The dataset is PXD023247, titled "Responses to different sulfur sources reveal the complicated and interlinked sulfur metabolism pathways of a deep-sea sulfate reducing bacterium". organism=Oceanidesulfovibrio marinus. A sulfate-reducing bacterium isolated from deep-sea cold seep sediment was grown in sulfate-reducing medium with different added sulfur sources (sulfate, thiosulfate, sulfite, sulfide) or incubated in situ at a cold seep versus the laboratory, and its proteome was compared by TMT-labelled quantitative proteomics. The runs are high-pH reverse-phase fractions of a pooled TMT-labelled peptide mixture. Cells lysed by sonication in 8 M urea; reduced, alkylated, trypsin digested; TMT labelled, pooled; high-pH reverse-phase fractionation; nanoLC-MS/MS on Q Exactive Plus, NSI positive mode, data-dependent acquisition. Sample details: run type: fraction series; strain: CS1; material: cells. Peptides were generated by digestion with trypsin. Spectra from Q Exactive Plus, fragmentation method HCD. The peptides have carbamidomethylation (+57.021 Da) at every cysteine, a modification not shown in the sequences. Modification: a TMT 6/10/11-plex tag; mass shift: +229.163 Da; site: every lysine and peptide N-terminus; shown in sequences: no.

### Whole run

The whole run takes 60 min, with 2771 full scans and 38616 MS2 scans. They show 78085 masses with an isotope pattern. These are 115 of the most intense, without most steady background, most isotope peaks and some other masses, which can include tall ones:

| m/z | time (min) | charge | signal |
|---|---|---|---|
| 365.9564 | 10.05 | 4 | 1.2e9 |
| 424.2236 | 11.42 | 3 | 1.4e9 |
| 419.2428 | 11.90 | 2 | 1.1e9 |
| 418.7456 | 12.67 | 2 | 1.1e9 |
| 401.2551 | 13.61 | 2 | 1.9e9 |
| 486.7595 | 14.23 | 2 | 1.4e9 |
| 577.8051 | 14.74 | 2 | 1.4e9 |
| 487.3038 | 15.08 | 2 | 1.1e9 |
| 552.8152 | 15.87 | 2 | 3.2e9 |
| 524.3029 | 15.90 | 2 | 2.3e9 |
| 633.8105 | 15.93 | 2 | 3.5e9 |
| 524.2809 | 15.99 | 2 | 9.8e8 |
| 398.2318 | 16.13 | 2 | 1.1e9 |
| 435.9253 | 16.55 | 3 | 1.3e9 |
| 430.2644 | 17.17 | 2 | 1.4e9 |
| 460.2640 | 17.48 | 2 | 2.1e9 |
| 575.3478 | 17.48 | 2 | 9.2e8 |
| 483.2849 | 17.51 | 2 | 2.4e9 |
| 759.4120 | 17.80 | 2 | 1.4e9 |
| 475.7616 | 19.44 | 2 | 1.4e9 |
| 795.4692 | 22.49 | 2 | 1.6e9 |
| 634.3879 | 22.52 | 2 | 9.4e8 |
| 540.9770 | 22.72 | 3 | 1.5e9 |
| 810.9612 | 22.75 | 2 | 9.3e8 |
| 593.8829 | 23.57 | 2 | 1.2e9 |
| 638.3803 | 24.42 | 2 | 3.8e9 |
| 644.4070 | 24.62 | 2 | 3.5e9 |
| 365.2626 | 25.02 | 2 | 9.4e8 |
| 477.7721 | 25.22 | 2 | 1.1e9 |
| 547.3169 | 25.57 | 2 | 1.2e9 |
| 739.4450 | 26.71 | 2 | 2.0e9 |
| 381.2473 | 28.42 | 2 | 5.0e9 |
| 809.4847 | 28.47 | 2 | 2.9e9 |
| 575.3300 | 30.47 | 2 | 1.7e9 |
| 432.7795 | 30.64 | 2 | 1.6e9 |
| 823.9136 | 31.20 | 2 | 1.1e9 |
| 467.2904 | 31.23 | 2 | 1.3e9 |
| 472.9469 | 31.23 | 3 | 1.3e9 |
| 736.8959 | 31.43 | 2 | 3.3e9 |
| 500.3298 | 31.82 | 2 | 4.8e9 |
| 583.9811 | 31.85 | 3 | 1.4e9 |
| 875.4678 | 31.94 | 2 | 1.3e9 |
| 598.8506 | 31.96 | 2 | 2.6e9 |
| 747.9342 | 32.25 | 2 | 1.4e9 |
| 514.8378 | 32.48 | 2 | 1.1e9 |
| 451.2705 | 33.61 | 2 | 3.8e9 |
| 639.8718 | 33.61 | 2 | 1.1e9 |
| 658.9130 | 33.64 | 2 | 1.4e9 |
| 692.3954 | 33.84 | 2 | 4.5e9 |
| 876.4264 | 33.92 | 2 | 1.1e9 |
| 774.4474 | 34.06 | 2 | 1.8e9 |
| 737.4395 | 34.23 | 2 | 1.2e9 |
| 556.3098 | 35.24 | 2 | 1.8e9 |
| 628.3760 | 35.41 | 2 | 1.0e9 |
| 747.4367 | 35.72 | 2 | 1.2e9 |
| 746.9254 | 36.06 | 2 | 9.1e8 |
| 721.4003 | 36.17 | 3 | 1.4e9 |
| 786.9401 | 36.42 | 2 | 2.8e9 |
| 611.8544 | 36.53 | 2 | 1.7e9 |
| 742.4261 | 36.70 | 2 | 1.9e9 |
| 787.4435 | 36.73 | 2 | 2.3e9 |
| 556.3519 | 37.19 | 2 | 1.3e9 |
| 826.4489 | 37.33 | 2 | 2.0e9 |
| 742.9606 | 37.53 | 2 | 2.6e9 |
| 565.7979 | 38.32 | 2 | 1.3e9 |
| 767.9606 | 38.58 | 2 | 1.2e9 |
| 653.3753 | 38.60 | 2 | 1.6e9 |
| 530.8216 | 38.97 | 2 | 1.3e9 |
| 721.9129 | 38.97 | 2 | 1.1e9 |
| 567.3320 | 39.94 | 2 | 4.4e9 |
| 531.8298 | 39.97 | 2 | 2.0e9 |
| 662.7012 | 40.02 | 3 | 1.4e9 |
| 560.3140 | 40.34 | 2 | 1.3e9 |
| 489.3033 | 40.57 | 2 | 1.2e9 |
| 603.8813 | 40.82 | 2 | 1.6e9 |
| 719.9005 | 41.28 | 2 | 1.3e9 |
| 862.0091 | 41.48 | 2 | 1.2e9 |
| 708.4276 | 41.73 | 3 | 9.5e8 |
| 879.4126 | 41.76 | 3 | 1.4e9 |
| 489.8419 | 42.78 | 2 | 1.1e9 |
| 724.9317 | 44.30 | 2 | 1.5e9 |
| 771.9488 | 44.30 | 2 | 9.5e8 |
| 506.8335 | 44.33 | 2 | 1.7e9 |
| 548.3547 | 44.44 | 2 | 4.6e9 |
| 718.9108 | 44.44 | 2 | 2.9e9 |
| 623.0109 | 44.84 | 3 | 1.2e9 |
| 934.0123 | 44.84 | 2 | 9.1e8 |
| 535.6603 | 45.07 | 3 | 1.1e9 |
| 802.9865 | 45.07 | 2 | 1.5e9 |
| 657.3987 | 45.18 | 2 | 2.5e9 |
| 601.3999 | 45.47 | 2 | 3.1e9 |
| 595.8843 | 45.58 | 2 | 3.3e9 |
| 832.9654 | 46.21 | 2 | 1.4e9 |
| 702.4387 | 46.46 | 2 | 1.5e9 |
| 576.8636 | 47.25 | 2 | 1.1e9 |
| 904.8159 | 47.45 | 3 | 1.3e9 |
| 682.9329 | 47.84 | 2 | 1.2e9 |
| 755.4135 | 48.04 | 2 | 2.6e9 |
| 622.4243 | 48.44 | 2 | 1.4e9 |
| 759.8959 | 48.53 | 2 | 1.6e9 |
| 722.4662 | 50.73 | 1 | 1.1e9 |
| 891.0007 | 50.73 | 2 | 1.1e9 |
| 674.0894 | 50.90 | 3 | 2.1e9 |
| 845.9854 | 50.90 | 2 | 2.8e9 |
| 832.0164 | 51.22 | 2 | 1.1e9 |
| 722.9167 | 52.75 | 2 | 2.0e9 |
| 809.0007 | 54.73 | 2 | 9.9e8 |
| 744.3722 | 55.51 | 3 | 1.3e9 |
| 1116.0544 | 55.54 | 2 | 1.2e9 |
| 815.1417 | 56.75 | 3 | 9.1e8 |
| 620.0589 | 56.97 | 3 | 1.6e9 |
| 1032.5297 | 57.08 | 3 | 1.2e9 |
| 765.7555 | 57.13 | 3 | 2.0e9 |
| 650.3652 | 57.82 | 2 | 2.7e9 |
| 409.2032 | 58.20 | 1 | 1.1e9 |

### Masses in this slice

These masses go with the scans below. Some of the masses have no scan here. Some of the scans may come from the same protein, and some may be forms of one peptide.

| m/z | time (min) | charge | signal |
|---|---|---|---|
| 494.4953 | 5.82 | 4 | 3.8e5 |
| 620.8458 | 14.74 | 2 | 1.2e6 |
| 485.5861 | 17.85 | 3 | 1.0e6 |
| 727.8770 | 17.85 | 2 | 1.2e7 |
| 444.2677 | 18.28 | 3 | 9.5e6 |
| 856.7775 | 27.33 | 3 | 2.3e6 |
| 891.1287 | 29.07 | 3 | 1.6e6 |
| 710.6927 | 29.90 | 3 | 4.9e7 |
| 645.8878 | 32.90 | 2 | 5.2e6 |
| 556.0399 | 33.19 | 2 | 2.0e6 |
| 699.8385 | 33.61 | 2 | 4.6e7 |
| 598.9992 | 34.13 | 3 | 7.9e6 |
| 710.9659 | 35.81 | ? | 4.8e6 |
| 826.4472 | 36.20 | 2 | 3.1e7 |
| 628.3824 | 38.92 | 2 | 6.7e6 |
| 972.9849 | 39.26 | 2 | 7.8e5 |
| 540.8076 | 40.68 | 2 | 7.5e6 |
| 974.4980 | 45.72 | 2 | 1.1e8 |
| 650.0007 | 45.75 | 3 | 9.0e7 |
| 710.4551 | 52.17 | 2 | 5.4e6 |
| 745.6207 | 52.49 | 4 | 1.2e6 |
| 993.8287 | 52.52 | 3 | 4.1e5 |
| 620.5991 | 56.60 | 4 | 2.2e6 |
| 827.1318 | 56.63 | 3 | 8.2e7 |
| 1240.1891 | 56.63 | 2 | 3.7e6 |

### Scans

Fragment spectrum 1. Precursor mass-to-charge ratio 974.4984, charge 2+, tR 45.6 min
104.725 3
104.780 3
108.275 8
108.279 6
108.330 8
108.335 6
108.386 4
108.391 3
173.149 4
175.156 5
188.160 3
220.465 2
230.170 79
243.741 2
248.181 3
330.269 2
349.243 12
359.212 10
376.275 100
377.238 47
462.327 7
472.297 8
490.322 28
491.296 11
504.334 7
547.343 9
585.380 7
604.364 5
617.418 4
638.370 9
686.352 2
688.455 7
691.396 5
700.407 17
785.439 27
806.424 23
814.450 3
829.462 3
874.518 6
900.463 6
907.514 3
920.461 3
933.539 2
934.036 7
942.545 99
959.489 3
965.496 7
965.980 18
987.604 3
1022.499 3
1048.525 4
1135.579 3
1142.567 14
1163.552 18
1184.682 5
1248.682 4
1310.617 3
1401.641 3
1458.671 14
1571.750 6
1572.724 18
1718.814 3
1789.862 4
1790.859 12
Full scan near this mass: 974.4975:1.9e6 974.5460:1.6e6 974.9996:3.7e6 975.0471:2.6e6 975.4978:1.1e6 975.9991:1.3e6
Possible identities:
#1 FIGGSDNQDFFDK, 99%
Peak assignments:
  376.28 y1
  230.17 whole tag
  377.24 b1
  490.32 b2
  785.44 y4
  806.42 b6
  965.98 precursor-NH3++
  1163.55 b9
  1572.72 b12
  1458.67 y11
  1142.57 y7
  349.24 a1
  638.37 y3
  547.34 b3
  462.33 a2
  965.50 precursor-H2O++
  900.46 y5
  1571.75 y12
  604.36 b4
  691.40 b5
  1048.53 b8
  920.46 b7
  1401.64 y10
  1310.62 b10
Probable co-eluting peptide: ELLDNM(ox)LGEALQK (2+), giving b2 472.30, y2 504.33, b3 585.38, y3 617.42, y4 688.46, b4 700.41, b5 814.45, y6 874.52, y7 987.60, y9 1248.68

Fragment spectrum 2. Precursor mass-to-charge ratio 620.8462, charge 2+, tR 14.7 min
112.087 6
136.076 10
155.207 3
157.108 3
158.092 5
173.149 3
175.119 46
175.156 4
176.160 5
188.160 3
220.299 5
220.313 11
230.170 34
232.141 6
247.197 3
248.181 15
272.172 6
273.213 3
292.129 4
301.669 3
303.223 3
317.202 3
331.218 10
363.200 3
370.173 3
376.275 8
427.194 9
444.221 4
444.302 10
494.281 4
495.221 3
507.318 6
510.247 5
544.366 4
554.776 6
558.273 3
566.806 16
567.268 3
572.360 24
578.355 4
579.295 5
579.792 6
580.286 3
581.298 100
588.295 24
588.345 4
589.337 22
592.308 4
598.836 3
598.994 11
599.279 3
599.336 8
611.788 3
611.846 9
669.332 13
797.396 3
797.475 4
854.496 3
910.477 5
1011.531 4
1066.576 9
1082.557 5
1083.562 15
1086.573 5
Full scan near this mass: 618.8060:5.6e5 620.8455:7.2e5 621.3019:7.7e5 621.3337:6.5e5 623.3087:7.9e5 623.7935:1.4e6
Possible identities:
#1 TLQPQGPDR, 99%
Peak assignments:
  175.12 y1
  230.17 whole tag
  572.36 b3
  669.33 y6
  444.30 b2
  331.22 b1
  427.19 y4-NH3
  1066.58 b8
  611.85 precursor-H2O++
  112.09 immonium R-NH3
  910.48 y8
  158.09 y1-NH3
  444.22 y4
  797.48 b5
  544.37 a3
  495.22 internal PQGPD
  854.50 b6
  370.17 y3-NH3
  797.40 y7
  303.22 a1
  157.11 y1-H2O

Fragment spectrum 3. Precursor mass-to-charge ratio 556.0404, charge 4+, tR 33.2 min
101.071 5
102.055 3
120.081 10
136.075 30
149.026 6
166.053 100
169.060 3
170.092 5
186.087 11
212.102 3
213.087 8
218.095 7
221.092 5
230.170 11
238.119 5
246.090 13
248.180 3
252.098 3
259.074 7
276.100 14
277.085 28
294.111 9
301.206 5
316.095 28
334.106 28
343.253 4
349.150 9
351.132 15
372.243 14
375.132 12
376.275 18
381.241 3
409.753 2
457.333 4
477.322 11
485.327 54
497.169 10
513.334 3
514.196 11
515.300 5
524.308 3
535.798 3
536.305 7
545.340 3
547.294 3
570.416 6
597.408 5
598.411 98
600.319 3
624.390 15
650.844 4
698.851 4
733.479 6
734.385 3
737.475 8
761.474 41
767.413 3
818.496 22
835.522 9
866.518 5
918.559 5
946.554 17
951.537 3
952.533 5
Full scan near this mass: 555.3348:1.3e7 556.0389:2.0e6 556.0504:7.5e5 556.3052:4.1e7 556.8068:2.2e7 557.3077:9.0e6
Possible identities: unidentified

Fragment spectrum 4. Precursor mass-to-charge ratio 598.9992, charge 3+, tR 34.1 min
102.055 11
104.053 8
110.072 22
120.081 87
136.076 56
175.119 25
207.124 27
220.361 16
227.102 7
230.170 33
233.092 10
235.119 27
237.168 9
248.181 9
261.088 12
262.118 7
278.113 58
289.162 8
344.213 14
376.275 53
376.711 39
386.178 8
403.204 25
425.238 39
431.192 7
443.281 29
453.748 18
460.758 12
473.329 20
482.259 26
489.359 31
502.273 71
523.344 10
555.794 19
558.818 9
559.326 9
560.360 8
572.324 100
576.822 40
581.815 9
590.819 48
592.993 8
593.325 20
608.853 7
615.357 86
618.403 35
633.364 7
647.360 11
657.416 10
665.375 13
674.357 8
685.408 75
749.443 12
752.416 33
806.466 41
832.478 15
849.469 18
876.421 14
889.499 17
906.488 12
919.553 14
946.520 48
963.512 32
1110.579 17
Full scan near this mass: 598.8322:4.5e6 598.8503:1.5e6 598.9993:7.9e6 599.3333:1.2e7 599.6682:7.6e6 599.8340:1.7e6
Possible identities:
#1 NVEIFGGPHLVNNR, 99%
Peak assignments:
  572.32 b3
  120.08 immonium F
  615.36 y5
  685.41 b4
  502.27 y4
  946.52 b7
  590.82 b9++
  425.24 y7++
  376.71 y6++
  752.42 y6
  230.17 whole tag
  963.51 y9
  443.28 b2
  235.12 internal PH
  207.12 internal PH-CO
  482.26 y9++
  403.20 y3
  175.12 y1
  110.07 immonium H
  593.33 precursor-NH3+++
  555.79 y10++
  849.47 y7
  453.75 y8++
  889.50 b6
  1110.58 y10
  832.48 b5
  344.21 b1
  906.49 y8
  102.06 immonium E
  647.36 b10++
  657.42 a4
  581.82 b9-H2O++
  592.99 precursor-H2O+++
  289.16 y2
  386.18 y3-NH3
  262.12 internal FGG

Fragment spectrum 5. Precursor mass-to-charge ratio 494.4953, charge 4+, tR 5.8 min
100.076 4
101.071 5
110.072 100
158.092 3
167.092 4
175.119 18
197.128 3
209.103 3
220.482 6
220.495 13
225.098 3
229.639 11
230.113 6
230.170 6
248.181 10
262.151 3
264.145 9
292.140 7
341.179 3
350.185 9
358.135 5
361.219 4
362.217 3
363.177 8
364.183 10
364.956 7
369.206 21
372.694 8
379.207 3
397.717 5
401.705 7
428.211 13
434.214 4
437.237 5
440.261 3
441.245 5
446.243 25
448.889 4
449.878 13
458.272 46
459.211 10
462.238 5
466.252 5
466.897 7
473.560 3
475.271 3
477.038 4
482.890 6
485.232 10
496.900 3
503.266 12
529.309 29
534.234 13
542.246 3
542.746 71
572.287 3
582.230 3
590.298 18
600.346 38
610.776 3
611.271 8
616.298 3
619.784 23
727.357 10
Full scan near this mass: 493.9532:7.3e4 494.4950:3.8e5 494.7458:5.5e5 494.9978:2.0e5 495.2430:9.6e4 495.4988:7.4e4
Possible identities:
#1 SGESHQNDPGHAAPVSR, 99%
Peak assignments:
  110.07 immonium H
  542.75 b8++
  458.27 y4
  600.35 y6
  529.31 y5
  446.24 y9++
  619.78 b10++
  369.21 y7++
  590.30 b4
  175.12 y1
  534.23 b8-NH3++
  428.21 b6++
  503.27 b3
  229.64 y4++
  727.36 b5
  485.23 b7++
  459.21 b11+++
  364.18 b5++
  363.18 internal PGHA
  611.27 b10-NH3++
  292.14 internal PGH
  230.17 whole tag
  482.89 b12+++
  397.72 y8++
  358.14 internal QND
  441.25 y4-NH3
  101.07 immonium Q
  437.24 y9-H2O++
  361.22 y3
  434.21 internal PGHAA
  209.10 internal HA
  225.10 internal SH
  158.09 y1-NH3
  572.29 b4-H2O
  616.30 y12-NH3++
  197.13 internal PV
  262.15 y2
  440.26 y4-H2O
  475.27 a3
  610.78 b10-H2O++

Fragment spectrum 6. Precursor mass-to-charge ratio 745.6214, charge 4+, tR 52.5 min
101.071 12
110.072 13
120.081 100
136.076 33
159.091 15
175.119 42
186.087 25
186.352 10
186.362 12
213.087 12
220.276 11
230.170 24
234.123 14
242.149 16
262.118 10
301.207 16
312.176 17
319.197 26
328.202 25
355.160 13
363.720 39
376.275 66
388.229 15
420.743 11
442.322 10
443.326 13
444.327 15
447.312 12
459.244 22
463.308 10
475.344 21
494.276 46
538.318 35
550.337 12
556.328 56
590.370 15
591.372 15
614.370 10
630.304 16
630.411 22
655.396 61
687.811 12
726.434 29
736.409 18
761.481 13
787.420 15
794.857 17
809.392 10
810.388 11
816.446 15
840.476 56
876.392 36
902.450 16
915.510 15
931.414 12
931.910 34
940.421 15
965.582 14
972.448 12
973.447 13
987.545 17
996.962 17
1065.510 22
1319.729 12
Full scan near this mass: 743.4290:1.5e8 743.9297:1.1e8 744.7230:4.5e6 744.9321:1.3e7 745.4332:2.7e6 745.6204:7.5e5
Possible identities:
#1 APASVANFLQYVDDGHYDNTIFHR, 99%
Peak assignments:
  120.08 immonium F
  655.40 b5
  556.33 b4
  840.48 b7
  175.12 y1
  876.39 y14++
  538.32 b4-H2O
  931.91 y15-NH3++
  136.08 immonium Y
  726.43 b6
  186.09 internal AN
  230.17 whole tag
  459.24 y3
  1065.51 y8
  794.86 y13++
  312.18 y2
  996.96 y16++
  987.55 b8
  301.21 b1
  902.45 y7
  242.15 internal LQ
  630.30 y10++
  787.42 y6
  940.42 y15++
  234.12 internal NF-CO
  110.07 immonium H
  687.81 y11++
  101.07 immonium Q
  931.41 y15-H2O++
  262.12 internal NF

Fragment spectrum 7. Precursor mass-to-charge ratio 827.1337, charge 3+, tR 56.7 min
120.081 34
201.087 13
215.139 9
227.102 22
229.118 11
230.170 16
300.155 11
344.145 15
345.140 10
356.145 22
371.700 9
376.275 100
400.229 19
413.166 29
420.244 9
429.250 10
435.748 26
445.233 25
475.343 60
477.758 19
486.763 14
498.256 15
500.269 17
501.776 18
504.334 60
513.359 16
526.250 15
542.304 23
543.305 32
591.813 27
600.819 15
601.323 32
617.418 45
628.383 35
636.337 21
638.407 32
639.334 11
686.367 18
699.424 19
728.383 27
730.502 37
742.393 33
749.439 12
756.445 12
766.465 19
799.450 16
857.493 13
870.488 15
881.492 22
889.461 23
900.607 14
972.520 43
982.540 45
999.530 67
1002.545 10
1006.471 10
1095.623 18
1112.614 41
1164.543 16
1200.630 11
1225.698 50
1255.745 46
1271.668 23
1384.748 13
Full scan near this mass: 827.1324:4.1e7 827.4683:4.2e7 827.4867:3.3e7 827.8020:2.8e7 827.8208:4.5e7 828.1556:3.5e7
Possible identities:
#1 GIIDAGTDIDALITDQYVK, 90%
Peak assignments:
  376.28 y1
  475.34 y2
  982.54 y6
  972.52 b8
  628.38 b4
  638.41 y3
  1271.67 b11
  881.49 y5
  766.47 y4
  699.42 b5
  1095.62 y7
  230.17 whole tag
  513.36 b3
  344.15 internal DID
  857.49 b7
  1384.75 b12
  749.44 y4-NH3
  756.45 b6
  300.16 internal IDA
  1200.63 b10
  345.14 internal TDQ
Probable co-eluting peptide: EPSAQFLQALSAYDWPGNVR (3+), giving y5 542.30, y6 728.38, b5 742.39, b6 889.46, b7 1002.55, y8 1006.47, y10 1164.54

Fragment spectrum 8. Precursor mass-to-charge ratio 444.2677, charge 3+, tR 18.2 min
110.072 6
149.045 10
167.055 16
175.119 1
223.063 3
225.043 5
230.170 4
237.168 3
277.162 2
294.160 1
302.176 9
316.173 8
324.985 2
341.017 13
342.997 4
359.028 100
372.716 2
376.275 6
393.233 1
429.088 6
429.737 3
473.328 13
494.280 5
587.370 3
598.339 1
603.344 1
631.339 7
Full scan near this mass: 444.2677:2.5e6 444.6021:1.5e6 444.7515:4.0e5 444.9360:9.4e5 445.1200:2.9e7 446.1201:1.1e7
Possible identities:
#1 YTHLNPK, 99%
Peak assignments:
  473.33 y2
  316.17 b3++
  631.34 b3
  110.07 immonium H
  376.28 y1
  494.28 b2
  230.17 whole tag
  237.17 y2++
  429.74 b5++
  587.37 y3
  372.72 b4++
  603.34 a3
  393.23 b1

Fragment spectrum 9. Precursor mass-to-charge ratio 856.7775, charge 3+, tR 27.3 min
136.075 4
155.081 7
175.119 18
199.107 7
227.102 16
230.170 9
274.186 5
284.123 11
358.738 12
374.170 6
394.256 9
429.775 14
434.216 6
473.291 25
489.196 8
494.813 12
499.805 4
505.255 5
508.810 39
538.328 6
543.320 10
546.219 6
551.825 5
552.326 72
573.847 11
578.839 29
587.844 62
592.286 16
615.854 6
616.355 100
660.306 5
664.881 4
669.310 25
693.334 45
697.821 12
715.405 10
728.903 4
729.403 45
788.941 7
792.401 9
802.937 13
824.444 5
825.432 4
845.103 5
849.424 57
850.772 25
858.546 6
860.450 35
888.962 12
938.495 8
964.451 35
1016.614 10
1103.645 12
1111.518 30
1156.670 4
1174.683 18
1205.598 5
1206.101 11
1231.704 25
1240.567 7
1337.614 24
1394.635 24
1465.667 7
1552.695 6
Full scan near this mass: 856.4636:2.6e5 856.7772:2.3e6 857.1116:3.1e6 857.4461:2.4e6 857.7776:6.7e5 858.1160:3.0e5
Possible identities:
#1 KEAASASAGPEFDGVTSACVR, 99%
Peak assignments:
  616.36 b9++
  552.33 b7++
  587.84 b8++
  849.42 y8
  693.33 y6
  729.40 b11++
  508.81 b6++
  860.45 b13++
  964.45 y9
  1111.52 y10
  578.84 b8-H2O++
  473.29 b5++
  669.31 y12++
  850.77 precursor-H2O+++
  1231.70 b9
  1394.64 y13
  1337.61 y12
  1174.68 b8
  175.12 y1
  592.29 y5
  227.10 internal PE
  429.78 b4++
  802.94 b12++
  888.96 b14++
  697.82 y13++
  1103.65 b7
  358.74 b2++
  284.12 internal GPE
  1016.61 b6
  543.32 b7-H2O++
  792.40 y7
  230.17 whole tag
  394.26 b3++
  938.50 b15++
  489.20 internal PEFD
  1465.67 y14
  1240.57 y11
  199.11 internal PE-CO
  155.08 internal GP
  546.22 internal PEFDG
  374.17 internal PEF
  1552.70 y15
  434.22 y3
  858.55 b4
  505.26 y4
  274.19 y2
  660.31 y12-H2O++
  664.88 b10++
  1156.67 b8-H2O
  499.81 b6-H2O++

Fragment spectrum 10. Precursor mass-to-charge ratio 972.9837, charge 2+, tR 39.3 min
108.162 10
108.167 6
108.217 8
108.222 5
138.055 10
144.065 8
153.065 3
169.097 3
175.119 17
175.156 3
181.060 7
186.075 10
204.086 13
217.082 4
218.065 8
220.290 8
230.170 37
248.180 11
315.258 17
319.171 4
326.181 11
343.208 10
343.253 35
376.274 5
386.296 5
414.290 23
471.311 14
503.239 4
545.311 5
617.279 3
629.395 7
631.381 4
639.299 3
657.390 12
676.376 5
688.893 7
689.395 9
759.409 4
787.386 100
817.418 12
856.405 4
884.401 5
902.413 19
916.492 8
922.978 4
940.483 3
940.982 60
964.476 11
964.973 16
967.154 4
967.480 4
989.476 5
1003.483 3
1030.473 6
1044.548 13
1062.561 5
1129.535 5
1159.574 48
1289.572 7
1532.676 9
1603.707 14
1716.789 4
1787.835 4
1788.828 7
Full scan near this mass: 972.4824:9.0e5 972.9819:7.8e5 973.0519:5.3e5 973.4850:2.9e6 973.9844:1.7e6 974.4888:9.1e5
Possible identities:
#1 LAGWCVQNGLNCPAR, 90%
Peak assignments:
  787.39 y7
  230.17 whole tag
  343.25 b1
  414.29 b2
  175.12 y1
  315.26 a1
  964.97 precursor-NH3++ isotope
  471.31 b3
  1044.55 b7
  817.42 b5
  657.39 b4
  964.48 precursor-NH3++
  326.18 y3-NH3
  343.21 y3
  916.49 b6
  629.40 a4
  386.30 a2
  884.40 y8-NH3
  503.24 y4
  169.10 internal PA
  617.28 y5

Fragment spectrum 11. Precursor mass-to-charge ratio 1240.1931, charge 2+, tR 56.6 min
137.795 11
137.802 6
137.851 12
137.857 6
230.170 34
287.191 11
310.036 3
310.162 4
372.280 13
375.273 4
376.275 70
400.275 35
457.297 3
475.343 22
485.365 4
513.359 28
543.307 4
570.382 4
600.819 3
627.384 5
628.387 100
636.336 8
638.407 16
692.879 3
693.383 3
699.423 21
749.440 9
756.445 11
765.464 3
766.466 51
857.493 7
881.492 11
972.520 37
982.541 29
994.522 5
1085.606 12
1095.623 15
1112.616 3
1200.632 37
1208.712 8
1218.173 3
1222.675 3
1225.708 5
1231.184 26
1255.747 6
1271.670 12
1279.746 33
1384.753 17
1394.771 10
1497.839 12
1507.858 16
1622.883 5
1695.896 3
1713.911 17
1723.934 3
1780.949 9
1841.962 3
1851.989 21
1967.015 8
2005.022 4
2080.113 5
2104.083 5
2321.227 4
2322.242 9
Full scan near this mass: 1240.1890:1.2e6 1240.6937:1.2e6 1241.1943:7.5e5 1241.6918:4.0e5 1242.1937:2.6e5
The same neutral mass as scan 7, at another charge and at about the same time. Shared peaks include that scan's b12, y1, y2, y3, y4, y5, y6 and y7.
Possible identities:
#1 GIIDAGTDIDALITDQYVK, 99%
Peak assignments:
  628.39 b4
  376.28 y1
  766.47 y4
  972.52 b8
  1200.63 b10
  400.28 b2
  230.17 whole tag
  1279.75 y9
  982.54 y6
  513.36 b3
  1231.18 precursor-H2O++
  475.34 y2
  699.42 b5
  1851.99 y15
  1384.75 b12
  1713.91 b15
  1507.86 y11
  638.41 y3
  1095.62 y7
  372.28 a2
  1497.84 b13
  1085.61 b9
  1271.67 b11
  881.49 y5
  287.19 b1
  756.45 b6
  1394.77 y10
  1780.95 y14
  749.44 y4-NH3
  1967.02 y16
  1208.71 y8
  857.49 b7
  2080.11 y17
  1622.88 y12
  2104.08 b18
  2005.02 b17
  485.37 a3
  1841.96 b16
  1723.93 y13
  1695.90 b15-H2O

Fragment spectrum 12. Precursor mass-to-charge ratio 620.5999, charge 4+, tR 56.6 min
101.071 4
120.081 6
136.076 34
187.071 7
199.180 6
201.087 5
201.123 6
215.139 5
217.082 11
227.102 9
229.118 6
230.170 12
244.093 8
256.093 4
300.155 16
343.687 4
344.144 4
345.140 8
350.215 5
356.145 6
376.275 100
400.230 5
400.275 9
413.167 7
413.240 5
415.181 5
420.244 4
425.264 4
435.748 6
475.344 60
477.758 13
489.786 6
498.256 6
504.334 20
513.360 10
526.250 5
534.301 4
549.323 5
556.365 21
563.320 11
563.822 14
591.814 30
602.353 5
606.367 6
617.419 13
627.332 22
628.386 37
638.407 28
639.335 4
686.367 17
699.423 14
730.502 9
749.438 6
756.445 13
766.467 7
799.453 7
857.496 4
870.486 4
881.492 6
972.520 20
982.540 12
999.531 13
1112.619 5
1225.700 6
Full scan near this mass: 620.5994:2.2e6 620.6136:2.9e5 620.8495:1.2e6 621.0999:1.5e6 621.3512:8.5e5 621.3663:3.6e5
The same neutral mass as scan 11, in a different charge state and at about the same time. Shared peaks include scan 11's b7, b8, y1, y2, y3, y4, y5 and y6.
Possible identities:
#1 GIIDAGTDIDALITDQYVK, 99%
Peak assignments:
  376.28 y1
  475.34 y2
  628.39 b4
  136.08 immonium Y
  638.41 y3
  972.52 b8
  300.16 internal IDA
  699.42 b5
  756.45 b6
  982.54 y6
  230.17 whole tag
  217.08 internal TD
  513.36 b3
  400.28 b2
  244.09 internal DQ
  345.14 internal TDQ
  766.47 y4
  187.07 internal DA
  749.44 y4-NH3
  201.12 internal ID-CO
  881.49 y5
  229.12 internal ID
  215.14 internal IT
  415.18 internal DIDA
  413.24 internal IIDA
  344.14 internal DID
  857.50 b7
  101.07 immonium Q

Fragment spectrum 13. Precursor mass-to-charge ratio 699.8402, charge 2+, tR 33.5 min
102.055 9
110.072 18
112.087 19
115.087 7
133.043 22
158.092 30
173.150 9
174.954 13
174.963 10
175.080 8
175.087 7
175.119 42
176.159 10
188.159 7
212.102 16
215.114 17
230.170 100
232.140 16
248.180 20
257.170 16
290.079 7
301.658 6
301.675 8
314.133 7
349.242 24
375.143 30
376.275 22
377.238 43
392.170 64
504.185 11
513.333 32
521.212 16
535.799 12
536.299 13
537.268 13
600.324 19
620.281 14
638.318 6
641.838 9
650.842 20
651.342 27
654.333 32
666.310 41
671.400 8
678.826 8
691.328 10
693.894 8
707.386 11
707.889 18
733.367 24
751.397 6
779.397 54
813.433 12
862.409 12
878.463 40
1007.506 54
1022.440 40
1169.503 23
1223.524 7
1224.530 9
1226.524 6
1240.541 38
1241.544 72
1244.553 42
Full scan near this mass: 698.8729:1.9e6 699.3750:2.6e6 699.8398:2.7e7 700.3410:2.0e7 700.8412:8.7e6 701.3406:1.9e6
Possible identities:
#1 FCELVECGR, 99%
Peak assignments:
  230.17 whole tag
  392.17 y3
  779.40 b4
  1007.51 b6
  377.24 b1
  175.12 y1
  666.31 b3
  1022.44 y8
  878.46 b5
  158.09 y1-NH3
  375.14 y3-NH3
  733.37 y6
  349.24 a1
  133.04 immonium C(cam)
  112.09 immonium R-NH3
  215.11 y2-NH3
  521.21 y4
  232.14 y2
  620.28 y5
  537.27 b2
  862.41 y7
  504.19 y4-NH3
  691.33 precursor-NH3++
  102.06 immonium E
  290.08 internal CE
  638.32 a3
  751.40 a4

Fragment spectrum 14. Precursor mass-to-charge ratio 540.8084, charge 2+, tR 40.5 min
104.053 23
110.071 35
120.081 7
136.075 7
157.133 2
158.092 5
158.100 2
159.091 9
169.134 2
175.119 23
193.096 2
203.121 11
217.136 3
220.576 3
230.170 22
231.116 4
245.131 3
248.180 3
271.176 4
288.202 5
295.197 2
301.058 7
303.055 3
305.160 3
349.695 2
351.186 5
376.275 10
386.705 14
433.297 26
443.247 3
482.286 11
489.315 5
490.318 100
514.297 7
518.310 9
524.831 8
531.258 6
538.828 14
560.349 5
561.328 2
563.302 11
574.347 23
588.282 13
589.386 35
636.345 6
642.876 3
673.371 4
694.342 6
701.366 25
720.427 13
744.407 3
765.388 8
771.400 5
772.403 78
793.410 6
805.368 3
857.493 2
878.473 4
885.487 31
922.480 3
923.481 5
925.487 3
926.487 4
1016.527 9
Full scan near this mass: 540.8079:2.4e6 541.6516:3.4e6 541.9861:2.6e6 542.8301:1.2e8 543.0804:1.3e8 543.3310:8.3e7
Possible identities:
#1 FADMVLR, 90%
Peak assignments:
  104.05 immonium M
  175.12 y1
  230.17 whole tag
  563.30 b3
  518.31 y4
  120.08 immonium F
  694.34 b4
  793.41 b5
  288.20 y2
  158.09 y1-NH3
  271.18 y2-NH3

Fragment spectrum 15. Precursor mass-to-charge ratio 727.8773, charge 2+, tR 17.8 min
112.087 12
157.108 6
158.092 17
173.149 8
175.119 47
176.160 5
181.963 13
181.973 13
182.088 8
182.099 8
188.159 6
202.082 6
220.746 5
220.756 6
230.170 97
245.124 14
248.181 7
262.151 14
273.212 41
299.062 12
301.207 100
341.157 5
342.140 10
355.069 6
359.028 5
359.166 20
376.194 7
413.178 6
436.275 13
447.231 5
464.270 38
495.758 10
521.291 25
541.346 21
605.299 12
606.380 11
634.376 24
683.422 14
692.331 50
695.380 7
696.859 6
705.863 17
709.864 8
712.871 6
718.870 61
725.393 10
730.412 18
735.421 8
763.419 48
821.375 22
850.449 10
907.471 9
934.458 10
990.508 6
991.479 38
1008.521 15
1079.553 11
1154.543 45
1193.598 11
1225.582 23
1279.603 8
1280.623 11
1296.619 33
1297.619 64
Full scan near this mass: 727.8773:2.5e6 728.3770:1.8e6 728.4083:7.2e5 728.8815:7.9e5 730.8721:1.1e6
Possible identities:
#1 AYGLESGTANSR, 99%
Peak assignments:
  301.21 b1
  230.17 whole tag
  718.87 precursor-H2O++
  692.33 y7
  763.42 b5
  175.12 y1
  1154.54 y11
  273.21 a1
  464.27 b2
  991.48 y10
  521.29 b3
  634.38 b4
  821.38 y8
  359.17 y3-NH3
  158.09 y1-NH3
  1008.52 b8
  262.15 y2
  245.12 y2-NH3
  436.28 a2
  605.30 y6
  112.09 immonium R-NH3
  1280.62 b11
  1079.55 b9
  1193.60 b10
  606.38 a4
  934.46 y9
  850.45 b6
  907.47 b7
  735.42 a5
  376.19 y3
  990.51 b8-H2O
  202.08 internal NS
  157.11 y1-H2O
  447.23 y4

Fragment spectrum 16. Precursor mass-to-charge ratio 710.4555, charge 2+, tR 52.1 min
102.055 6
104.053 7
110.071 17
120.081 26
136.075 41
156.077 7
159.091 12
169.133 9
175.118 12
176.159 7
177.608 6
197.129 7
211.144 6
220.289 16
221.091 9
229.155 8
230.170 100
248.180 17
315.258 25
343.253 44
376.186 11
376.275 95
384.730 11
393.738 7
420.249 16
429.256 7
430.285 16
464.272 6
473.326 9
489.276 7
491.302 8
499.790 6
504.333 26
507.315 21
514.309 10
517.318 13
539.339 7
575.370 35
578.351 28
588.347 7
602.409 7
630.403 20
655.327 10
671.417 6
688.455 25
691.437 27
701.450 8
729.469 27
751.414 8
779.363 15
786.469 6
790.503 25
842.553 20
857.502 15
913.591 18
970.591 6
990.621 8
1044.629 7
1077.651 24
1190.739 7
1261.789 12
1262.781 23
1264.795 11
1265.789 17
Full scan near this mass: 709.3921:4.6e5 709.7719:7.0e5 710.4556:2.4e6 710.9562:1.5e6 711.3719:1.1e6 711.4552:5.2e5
Possible identities:
#1 ISSIVLAMK, 99%
Peak assignments:
  230.17 whole tag
  376.28 y1
  343.25 b1
  578.35 y3
  729.47 b5
  691.44 y4
  790.50 y5
  315.26 a1
  1077.65 y8
  507.32 y2
  630.40 b4
  842.55 b6
  913.59 b7
  430.29 b2
  517.32 b3
  701.45 precursor-H2O++
  990.62 y7
  1044.63 b8
  602.41 a4
  104.05 immonium M

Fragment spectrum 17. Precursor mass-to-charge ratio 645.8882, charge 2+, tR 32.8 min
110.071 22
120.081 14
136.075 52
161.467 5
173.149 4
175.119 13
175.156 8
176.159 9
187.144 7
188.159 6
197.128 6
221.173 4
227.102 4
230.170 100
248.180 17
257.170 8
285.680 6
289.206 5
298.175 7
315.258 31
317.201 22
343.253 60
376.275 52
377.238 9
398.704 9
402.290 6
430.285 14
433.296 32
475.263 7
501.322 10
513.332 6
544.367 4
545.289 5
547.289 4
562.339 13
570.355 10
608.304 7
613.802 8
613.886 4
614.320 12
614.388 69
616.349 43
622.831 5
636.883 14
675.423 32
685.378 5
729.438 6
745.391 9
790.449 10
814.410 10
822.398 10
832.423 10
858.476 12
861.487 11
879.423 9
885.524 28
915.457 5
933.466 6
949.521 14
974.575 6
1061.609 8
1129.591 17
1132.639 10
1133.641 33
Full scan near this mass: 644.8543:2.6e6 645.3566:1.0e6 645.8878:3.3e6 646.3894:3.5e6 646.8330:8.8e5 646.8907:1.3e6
Possible identities:
#1 SLADLEGK, 99%
Peak assignments:
  230.17 whole tag
  376.28 y1
  616.35 b4
  675.42 y4
  433.30 y2
  317.20 b1
  430.29 b2
  636.88 precursor-H2O++
  562.34 y3
  858.48 b6
  861.49 y6
  501.32 b3
  790.45 y5
  402.29 a2
  729.44 b5
  974.58 y7
  289.21 a1

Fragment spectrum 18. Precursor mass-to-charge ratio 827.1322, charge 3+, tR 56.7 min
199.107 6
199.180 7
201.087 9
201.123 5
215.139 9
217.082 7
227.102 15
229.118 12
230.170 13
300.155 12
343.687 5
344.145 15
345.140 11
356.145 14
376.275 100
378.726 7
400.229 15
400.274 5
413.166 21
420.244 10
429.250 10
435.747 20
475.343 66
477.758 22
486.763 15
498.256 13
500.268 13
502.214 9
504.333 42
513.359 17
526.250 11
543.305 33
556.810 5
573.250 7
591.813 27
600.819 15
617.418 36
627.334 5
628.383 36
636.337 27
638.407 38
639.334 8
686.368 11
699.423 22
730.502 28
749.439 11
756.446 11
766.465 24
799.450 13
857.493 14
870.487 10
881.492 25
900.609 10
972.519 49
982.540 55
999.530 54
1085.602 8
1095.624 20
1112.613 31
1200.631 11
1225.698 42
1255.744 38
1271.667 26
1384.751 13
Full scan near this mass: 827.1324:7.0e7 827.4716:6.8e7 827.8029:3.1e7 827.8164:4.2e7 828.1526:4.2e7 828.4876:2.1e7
Same neutral mass as scan 11, in a different charge state and at about the same time. Recurring here: scan 11's b12, y1, y2, y3, y4, y5, y6 and y7.
Possible identities:
#1 GIIDAGTDIDALITDQYVK, 99%
Peak assignments:
  376.28 y1
  475.34 y2
  982.54 y6
  972.52 b8
  638.41 y3
  628.38 b4
  1271.67 b11
  881.49 y5
  766.47 y4
  699.42 b5
  1095.62 y7
  513.36 b3
  344.15 internal DID
  857.49 b7
  230.17 whole tag
  1384.75 b12
  229.12 internal ID
  300.16 internal IDA
  1200.63 b10
  749.44 y4-NH3
  756.45 b6
  345.14 internal TDQ
  215.14 internal IT
  1085.60 b9
  217.08 internal TD
  201.12 internal ID-CO
  400.27 b2

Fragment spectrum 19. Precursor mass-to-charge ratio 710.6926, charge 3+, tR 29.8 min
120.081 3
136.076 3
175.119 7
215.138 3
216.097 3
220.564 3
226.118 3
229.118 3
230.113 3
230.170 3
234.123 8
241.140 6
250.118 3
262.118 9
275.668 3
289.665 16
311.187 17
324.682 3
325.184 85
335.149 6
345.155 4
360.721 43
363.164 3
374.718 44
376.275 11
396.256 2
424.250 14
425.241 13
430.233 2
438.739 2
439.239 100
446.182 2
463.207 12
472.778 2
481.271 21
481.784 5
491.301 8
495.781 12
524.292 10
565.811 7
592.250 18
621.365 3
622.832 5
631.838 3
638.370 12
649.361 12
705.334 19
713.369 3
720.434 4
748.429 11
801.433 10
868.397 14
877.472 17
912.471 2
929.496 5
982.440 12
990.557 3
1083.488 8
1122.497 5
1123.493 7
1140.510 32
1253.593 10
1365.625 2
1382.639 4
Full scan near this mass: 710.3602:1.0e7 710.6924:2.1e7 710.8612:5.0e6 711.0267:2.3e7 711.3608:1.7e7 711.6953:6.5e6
Possible identities:
#1 GHGPAVEIGTNYLEQCR, 99%
Peak assignments:
  439.24 b7++
  325.18 b5++
  374.72 b6++
  1140.51 y9
  481.27 b3
  705.33 y5
  592.25 y4
  877.47 b7
  289.67 b4++
  424.25 b2
  868.40 y6
  463.21 y3
  495.78 b8++
  982.44 y7
  649.36 b5
  748.43 b6
  1253.59 y10
  524.29 b9++
  1083.49 y8
  565.81 b10-H2O++
  1123.49 y9-NH3
  175.12 y1
  335.15 y2
  241.14 b3++
  1122.50 y9-H2O
  622.83 b11-H2O++
  1382.64 y11
  720.43 a6
  631.84 b11++
  136.08 immonium Y
  713.37 b12++
  229.12 internal VE
  216.10 internal TN
  990.56 b8
  230.17 whole tag
  226.12 internal GPA
  621.37 a5
  430.23 b7-H2O++
  396.26 a2
  446.18 y3-NH3

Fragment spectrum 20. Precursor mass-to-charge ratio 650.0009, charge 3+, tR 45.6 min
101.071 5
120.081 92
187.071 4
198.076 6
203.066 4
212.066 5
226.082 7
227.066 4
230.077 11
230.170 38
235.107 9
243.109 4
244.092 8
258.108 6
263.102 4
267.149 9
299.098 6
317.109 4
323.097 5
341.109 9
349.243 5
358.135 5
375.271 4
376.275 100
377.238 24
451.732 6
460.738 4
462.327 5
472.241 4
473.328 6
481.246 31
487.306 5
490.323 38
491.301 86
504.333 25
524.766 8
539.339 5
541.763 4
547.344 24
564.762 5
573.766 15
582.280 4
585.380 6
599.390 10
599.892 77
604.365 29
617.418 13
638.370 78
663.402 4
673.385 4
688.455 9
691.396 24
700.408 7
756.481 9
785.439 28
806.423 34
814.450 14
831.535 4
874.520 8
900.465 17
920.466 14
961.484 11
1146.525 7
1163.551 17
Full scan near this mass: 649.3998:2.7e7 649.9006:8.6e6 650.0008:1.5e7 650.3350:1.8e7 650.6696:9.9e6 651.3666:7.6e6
Same neutral mass as scan 1, in a different charge state and at about the same time. Shared peaks include that scan's b5, b6, b7, b9, y1, y3, y4 and y5.
Possible identities:
#1 FIGGSDNQDFFDK, 99%
Peak assignments:
  376.28 y1
  120.08 immonium F
  491.30 y2
  638.37 y3
  230.17 whole tag
  490.32 b2
  806.42 b6
  604.37 b4
  785.44 y4
  547.34 b3
  377.24 b1
  691.40 b5
  900.47 y5
  1163.55 b9
  920.47 b7
  230.08 internal DN
  235.11 internal DF-CO
  244.09 internal QD
  1146.53 b9-NH3
  299.10 internal SDN-H2O
  101.07 immonium Q
  462.33 a2
  349.24 a1
  358.14 internal DNQ
  663.40 a5
  203.07 internal SD
  317.11 internal SDN
  263.10 internal DF
  673.39 b5-H2O
  243.11 internal NQ
Probable co-eluting peptide: ELLDNM(ox)LGEALQK (3+), giving y2 504.33, b3 585.38, y3 617.42, y4 688.46, b4 700.41, b5 814.45, y6 874.52, b6 961.48

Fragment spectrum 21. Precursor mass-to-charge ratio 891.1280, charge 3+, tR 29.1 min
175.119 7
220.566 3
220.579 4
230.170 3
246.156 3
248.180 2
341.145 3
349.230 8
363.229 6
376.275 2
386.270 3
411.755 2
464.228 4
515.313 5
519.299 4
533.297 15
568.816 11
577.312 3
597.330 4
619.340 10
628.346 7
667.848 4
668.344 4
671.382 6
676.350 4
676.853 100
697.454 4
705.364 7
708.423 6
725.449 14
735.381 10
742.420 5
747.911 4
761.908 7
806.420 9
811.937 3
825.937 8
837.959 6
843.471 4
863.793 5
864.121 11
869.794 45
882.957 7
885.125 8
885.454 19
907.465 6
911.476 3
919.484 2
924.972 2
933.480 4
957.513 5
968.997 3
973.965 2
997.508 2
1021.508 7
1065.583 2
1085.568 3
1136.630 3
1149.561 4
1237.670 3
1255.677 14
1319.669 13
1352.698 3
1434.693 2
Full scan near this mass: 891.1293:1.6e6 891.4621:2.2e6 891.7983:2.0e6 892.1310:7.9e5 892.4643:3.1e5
Possible identities:
#1 REPIPNEATN(deam)GLQNTAGTLAM(ox)AR, 99%
Peak assignments:
  676.85 b10++
  869.79 precursor-CH4SO+++
  885.45 precursor-NH3+++
  533.30 b7++
  725.45 b4
  1255.68 y13-CH4SO
  1319.67 y13
  568.82 b8++
  735.38 y7
  619.34 b9++
  806.42 y8
  885.13 precursor-H2O+++
  825.94 b13++
  1021.51 y10
  175.12 y1
  705.36 b11++
  761.91 b12++
  882.96 b14++
  363.23 b4++
  907.47 y9
  708.42 b4-NH3
  671.38 y7-CH4SO
  742.42 y8-CH4SO
  957.51 y10-CH4SO
  515.31 b2
  843.47 y9-CH4SO
  668.34 b10-NH3++
  667.85 b10-H2O++
  1149.56 y11
  464.23 y4
  933.48 b15++
  697.45 a4
  230.17 whole tag
  341.15 internal PNE
  577.31 y5
  1136.63 b8
  1237.67 b9
  246.16 y2
  386.27 b1
  969.00 b16++
  1085.57 y11-CH4SO
  1352.70 b10
  997.51 b17++
  1065.58 b7
  924.97 b15-NH3++
  973.97 y19++
  1434.69 y14
  411.76 b5++

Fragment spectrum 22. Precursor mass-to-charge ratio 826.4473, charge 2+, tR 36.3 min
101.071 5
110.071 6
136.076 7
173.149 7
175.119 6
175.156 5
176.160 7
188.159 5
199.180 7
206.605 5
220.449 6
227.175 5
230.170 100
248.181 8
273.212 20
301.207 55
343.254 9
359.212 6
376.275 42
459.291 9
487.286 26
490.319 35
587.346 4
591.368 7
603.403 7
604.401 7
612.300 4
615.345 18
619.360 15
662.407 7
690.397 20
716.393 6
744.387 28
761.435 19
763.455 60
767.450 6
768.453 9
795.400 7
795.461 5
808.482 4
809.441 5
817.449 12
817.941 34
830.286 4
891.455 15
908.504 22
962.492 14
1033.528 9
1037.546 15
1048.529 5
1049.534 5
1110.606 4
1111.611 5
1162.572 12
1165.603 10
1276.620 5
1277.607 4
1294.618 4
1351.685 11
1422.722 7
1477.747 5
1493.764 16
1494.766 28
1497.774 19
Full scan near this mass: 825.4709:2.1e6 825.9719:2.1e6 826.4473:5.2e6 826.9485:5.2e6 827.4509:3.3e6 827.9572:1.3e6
Possible identities:
#1 AWQEFAAENK, 99%
Peak assignments:
  230.17 whole tag
  301.21 b1
  376.28 y1
  490.32 y2
  744.39 b4
  487.29 b2
  908.50 y6
  273.21 a1
  690.40 y4
  761.44 y5
  615.35 b3
  891.46 b5
  1037.55 y7
  619.36 y3
  962.49 b6
  1162.57 b8
  1351.69 y9
  1165.60 y8
  459.29 a2
  1033.53 b7
  716.39 a4
  101.07 immonium Q
  1276.62 b9
  587.35 a3

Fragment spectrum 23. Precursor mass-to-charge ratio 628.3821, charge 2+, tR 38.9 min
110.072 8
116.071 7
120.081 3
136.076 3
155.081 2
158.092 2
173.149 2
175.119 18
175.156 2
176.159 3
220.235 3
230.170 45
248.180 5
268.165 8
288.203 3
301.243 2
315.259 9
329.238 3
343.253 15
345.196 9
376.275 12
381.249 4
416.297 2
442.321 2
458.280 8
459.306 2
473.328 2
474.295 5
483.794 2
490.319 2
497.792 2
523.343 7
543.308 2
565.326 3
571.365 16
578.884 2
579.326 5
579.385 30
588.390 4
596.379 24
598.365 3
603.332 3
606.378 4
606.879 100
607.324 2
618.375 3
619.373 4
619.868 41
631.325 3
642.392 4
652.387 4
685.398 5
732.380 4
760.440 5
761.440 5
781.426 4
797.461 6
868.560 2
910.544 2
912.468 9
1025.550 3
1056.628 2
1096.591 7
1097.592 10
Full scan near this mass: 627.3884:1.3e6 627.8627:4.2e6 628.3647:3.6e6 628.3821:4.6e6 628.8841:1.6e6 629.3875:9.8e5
Possible identities: unassigned

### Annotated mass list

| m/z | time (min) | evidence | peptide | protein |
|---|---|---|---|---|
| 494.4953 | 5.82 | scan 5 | SGESHQNDPGHAAPVSR | histidine kinase (A0ABX6NKU0) |
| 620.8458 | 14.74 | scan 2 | TLQPQGPDR | SDR family oxidoreductase (A0ABX6NGZ9) |
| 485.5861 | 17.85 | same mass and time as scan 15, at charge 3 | AYGLESGTANSR | histidine kinase (A0ABX6NKU0) |
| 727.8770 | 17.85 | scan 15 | AYGLESGTANSR | histidine kinase (A0ABX6NKU0) |
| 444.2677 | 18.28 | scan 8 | YTHLNPK | phosphoribulokinase (A0ABX6NI04) |
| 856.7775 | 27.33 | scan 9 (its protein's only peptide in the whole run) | KEAASASAGPEFDGVTSACVR | miaB (rests on one peptide) |
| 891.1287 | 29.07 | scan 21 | REPIPNEATN(deam)GLQNTAGTLAM(ox)AR | Peptidyl-prolyl cis-trans isomerase (A0A6P1ZEP9) |
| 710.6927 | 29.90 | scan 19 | GHGPAVEIGTNYLEQCR | histidine kinase (A0ABX6NKU0) |
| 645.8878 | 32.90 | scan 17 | SLADLEGK | Aliphatic sulfonate ABC transporter substrate-binding protein (A0ABX6NAG7) |
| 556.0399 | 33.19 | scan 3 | unassigned | - |
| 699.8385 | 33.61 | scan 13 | FCELVECGR | histidine kinase (A0ABX6NKU0) |
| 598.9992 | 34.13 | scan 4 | NVEIFGGPHLVNNR | histidine kinase (A0ABX6NKU0) |
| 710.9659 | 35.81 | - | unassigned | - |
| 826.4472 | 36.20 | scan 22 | AWQEFAAENK | histidine kinase (A0ABX6NKU0) |
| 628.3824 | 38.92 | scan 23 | unassigned | - |
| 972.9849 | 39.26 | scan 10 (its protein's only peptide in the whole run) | LAGWCVQNGLNCPAR | FdhD protein (A0ABX6NIN5) (rests on one peptide) |
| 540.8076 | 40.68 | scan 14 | FADMVLR | phosphoribulokinase (A0ABX6NI04) |
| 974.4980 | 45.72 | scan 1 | FIGGSDNQDFFDK | Aliphatic sulfonate ABC transporter substrate-binding protein (A0ABX6NAG7) |
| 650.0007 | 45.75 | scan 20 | FIGGSDNQDFFDK | Aliphatic sulfonate ABC transporter substrate-binding protein (A0ABX6NAG7) |
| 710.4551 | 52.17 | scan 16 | ISSIVLAMK | histidine kinase (A0ABX6NKU0) |
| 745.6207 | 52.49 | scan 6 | APASVANFLQYVDDGHYDNTIFHR | Peptidyl-prolyl cis-trans isomerase (A0A6P1ZEP9) |
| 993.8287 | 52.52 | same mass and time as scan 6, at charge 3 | APASVANFLQYVDDGHYDNTIFHR | Peptidyl-prolyl cis-trans isomerase (A0A6P1ZEP9) |
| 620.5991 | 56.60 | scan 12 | GIIDAGTDIDALITDQYVK | Aliphatic sulfonate ABC transporter substrate-binding protein (A0ABX6NAG7) |
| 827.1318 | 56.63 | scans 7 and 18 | GIIDAGTDIDALITDQYVK | Aliphatic sulfonate ABC transporter substrate-binding protein (A0ABX6NAG7) |
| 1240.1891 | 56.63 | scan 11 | GIIDAGTDIDALITDQYVK | Aliphatic sulfonate ABC transporter substrate-binding protein (A0ABX6NAG7) |

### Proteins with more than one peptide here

- Scans 1, 7, 11, 12, 17, 18 and 20: 3 peptides of Aliphatic sulfonate ABC transporter substrate-binding protein (E8L03_00975, A0ABX6NAG7). These scans cover residues 125-132, 274-286 and 307-325 of its 329 residues.
- Scans 4, 5, 13, 15, 16, 19 and 22: 7 peptides of histidine kinase (E8L03_15870, A0ABX6NKU0). These scans cover residues 28-44, 106-117, 227-235, 351-377, 718-731 and 977-985 of its 1154 residues.
- Scans 6 and 21: 2 peptides of Peptidyl-prolyl cis-trans isomerase (DQK91_15620, A0A6P1ZEP9). These scans cover residues 24-47 and 69-91 of its 168 residues.
- Scans 8 and 14: 2 peptides of phosphoribulokinase (E8L03_15670, A0ABX6NI04). These scans cover residues 498-504 and 618-624 of its 740 residues.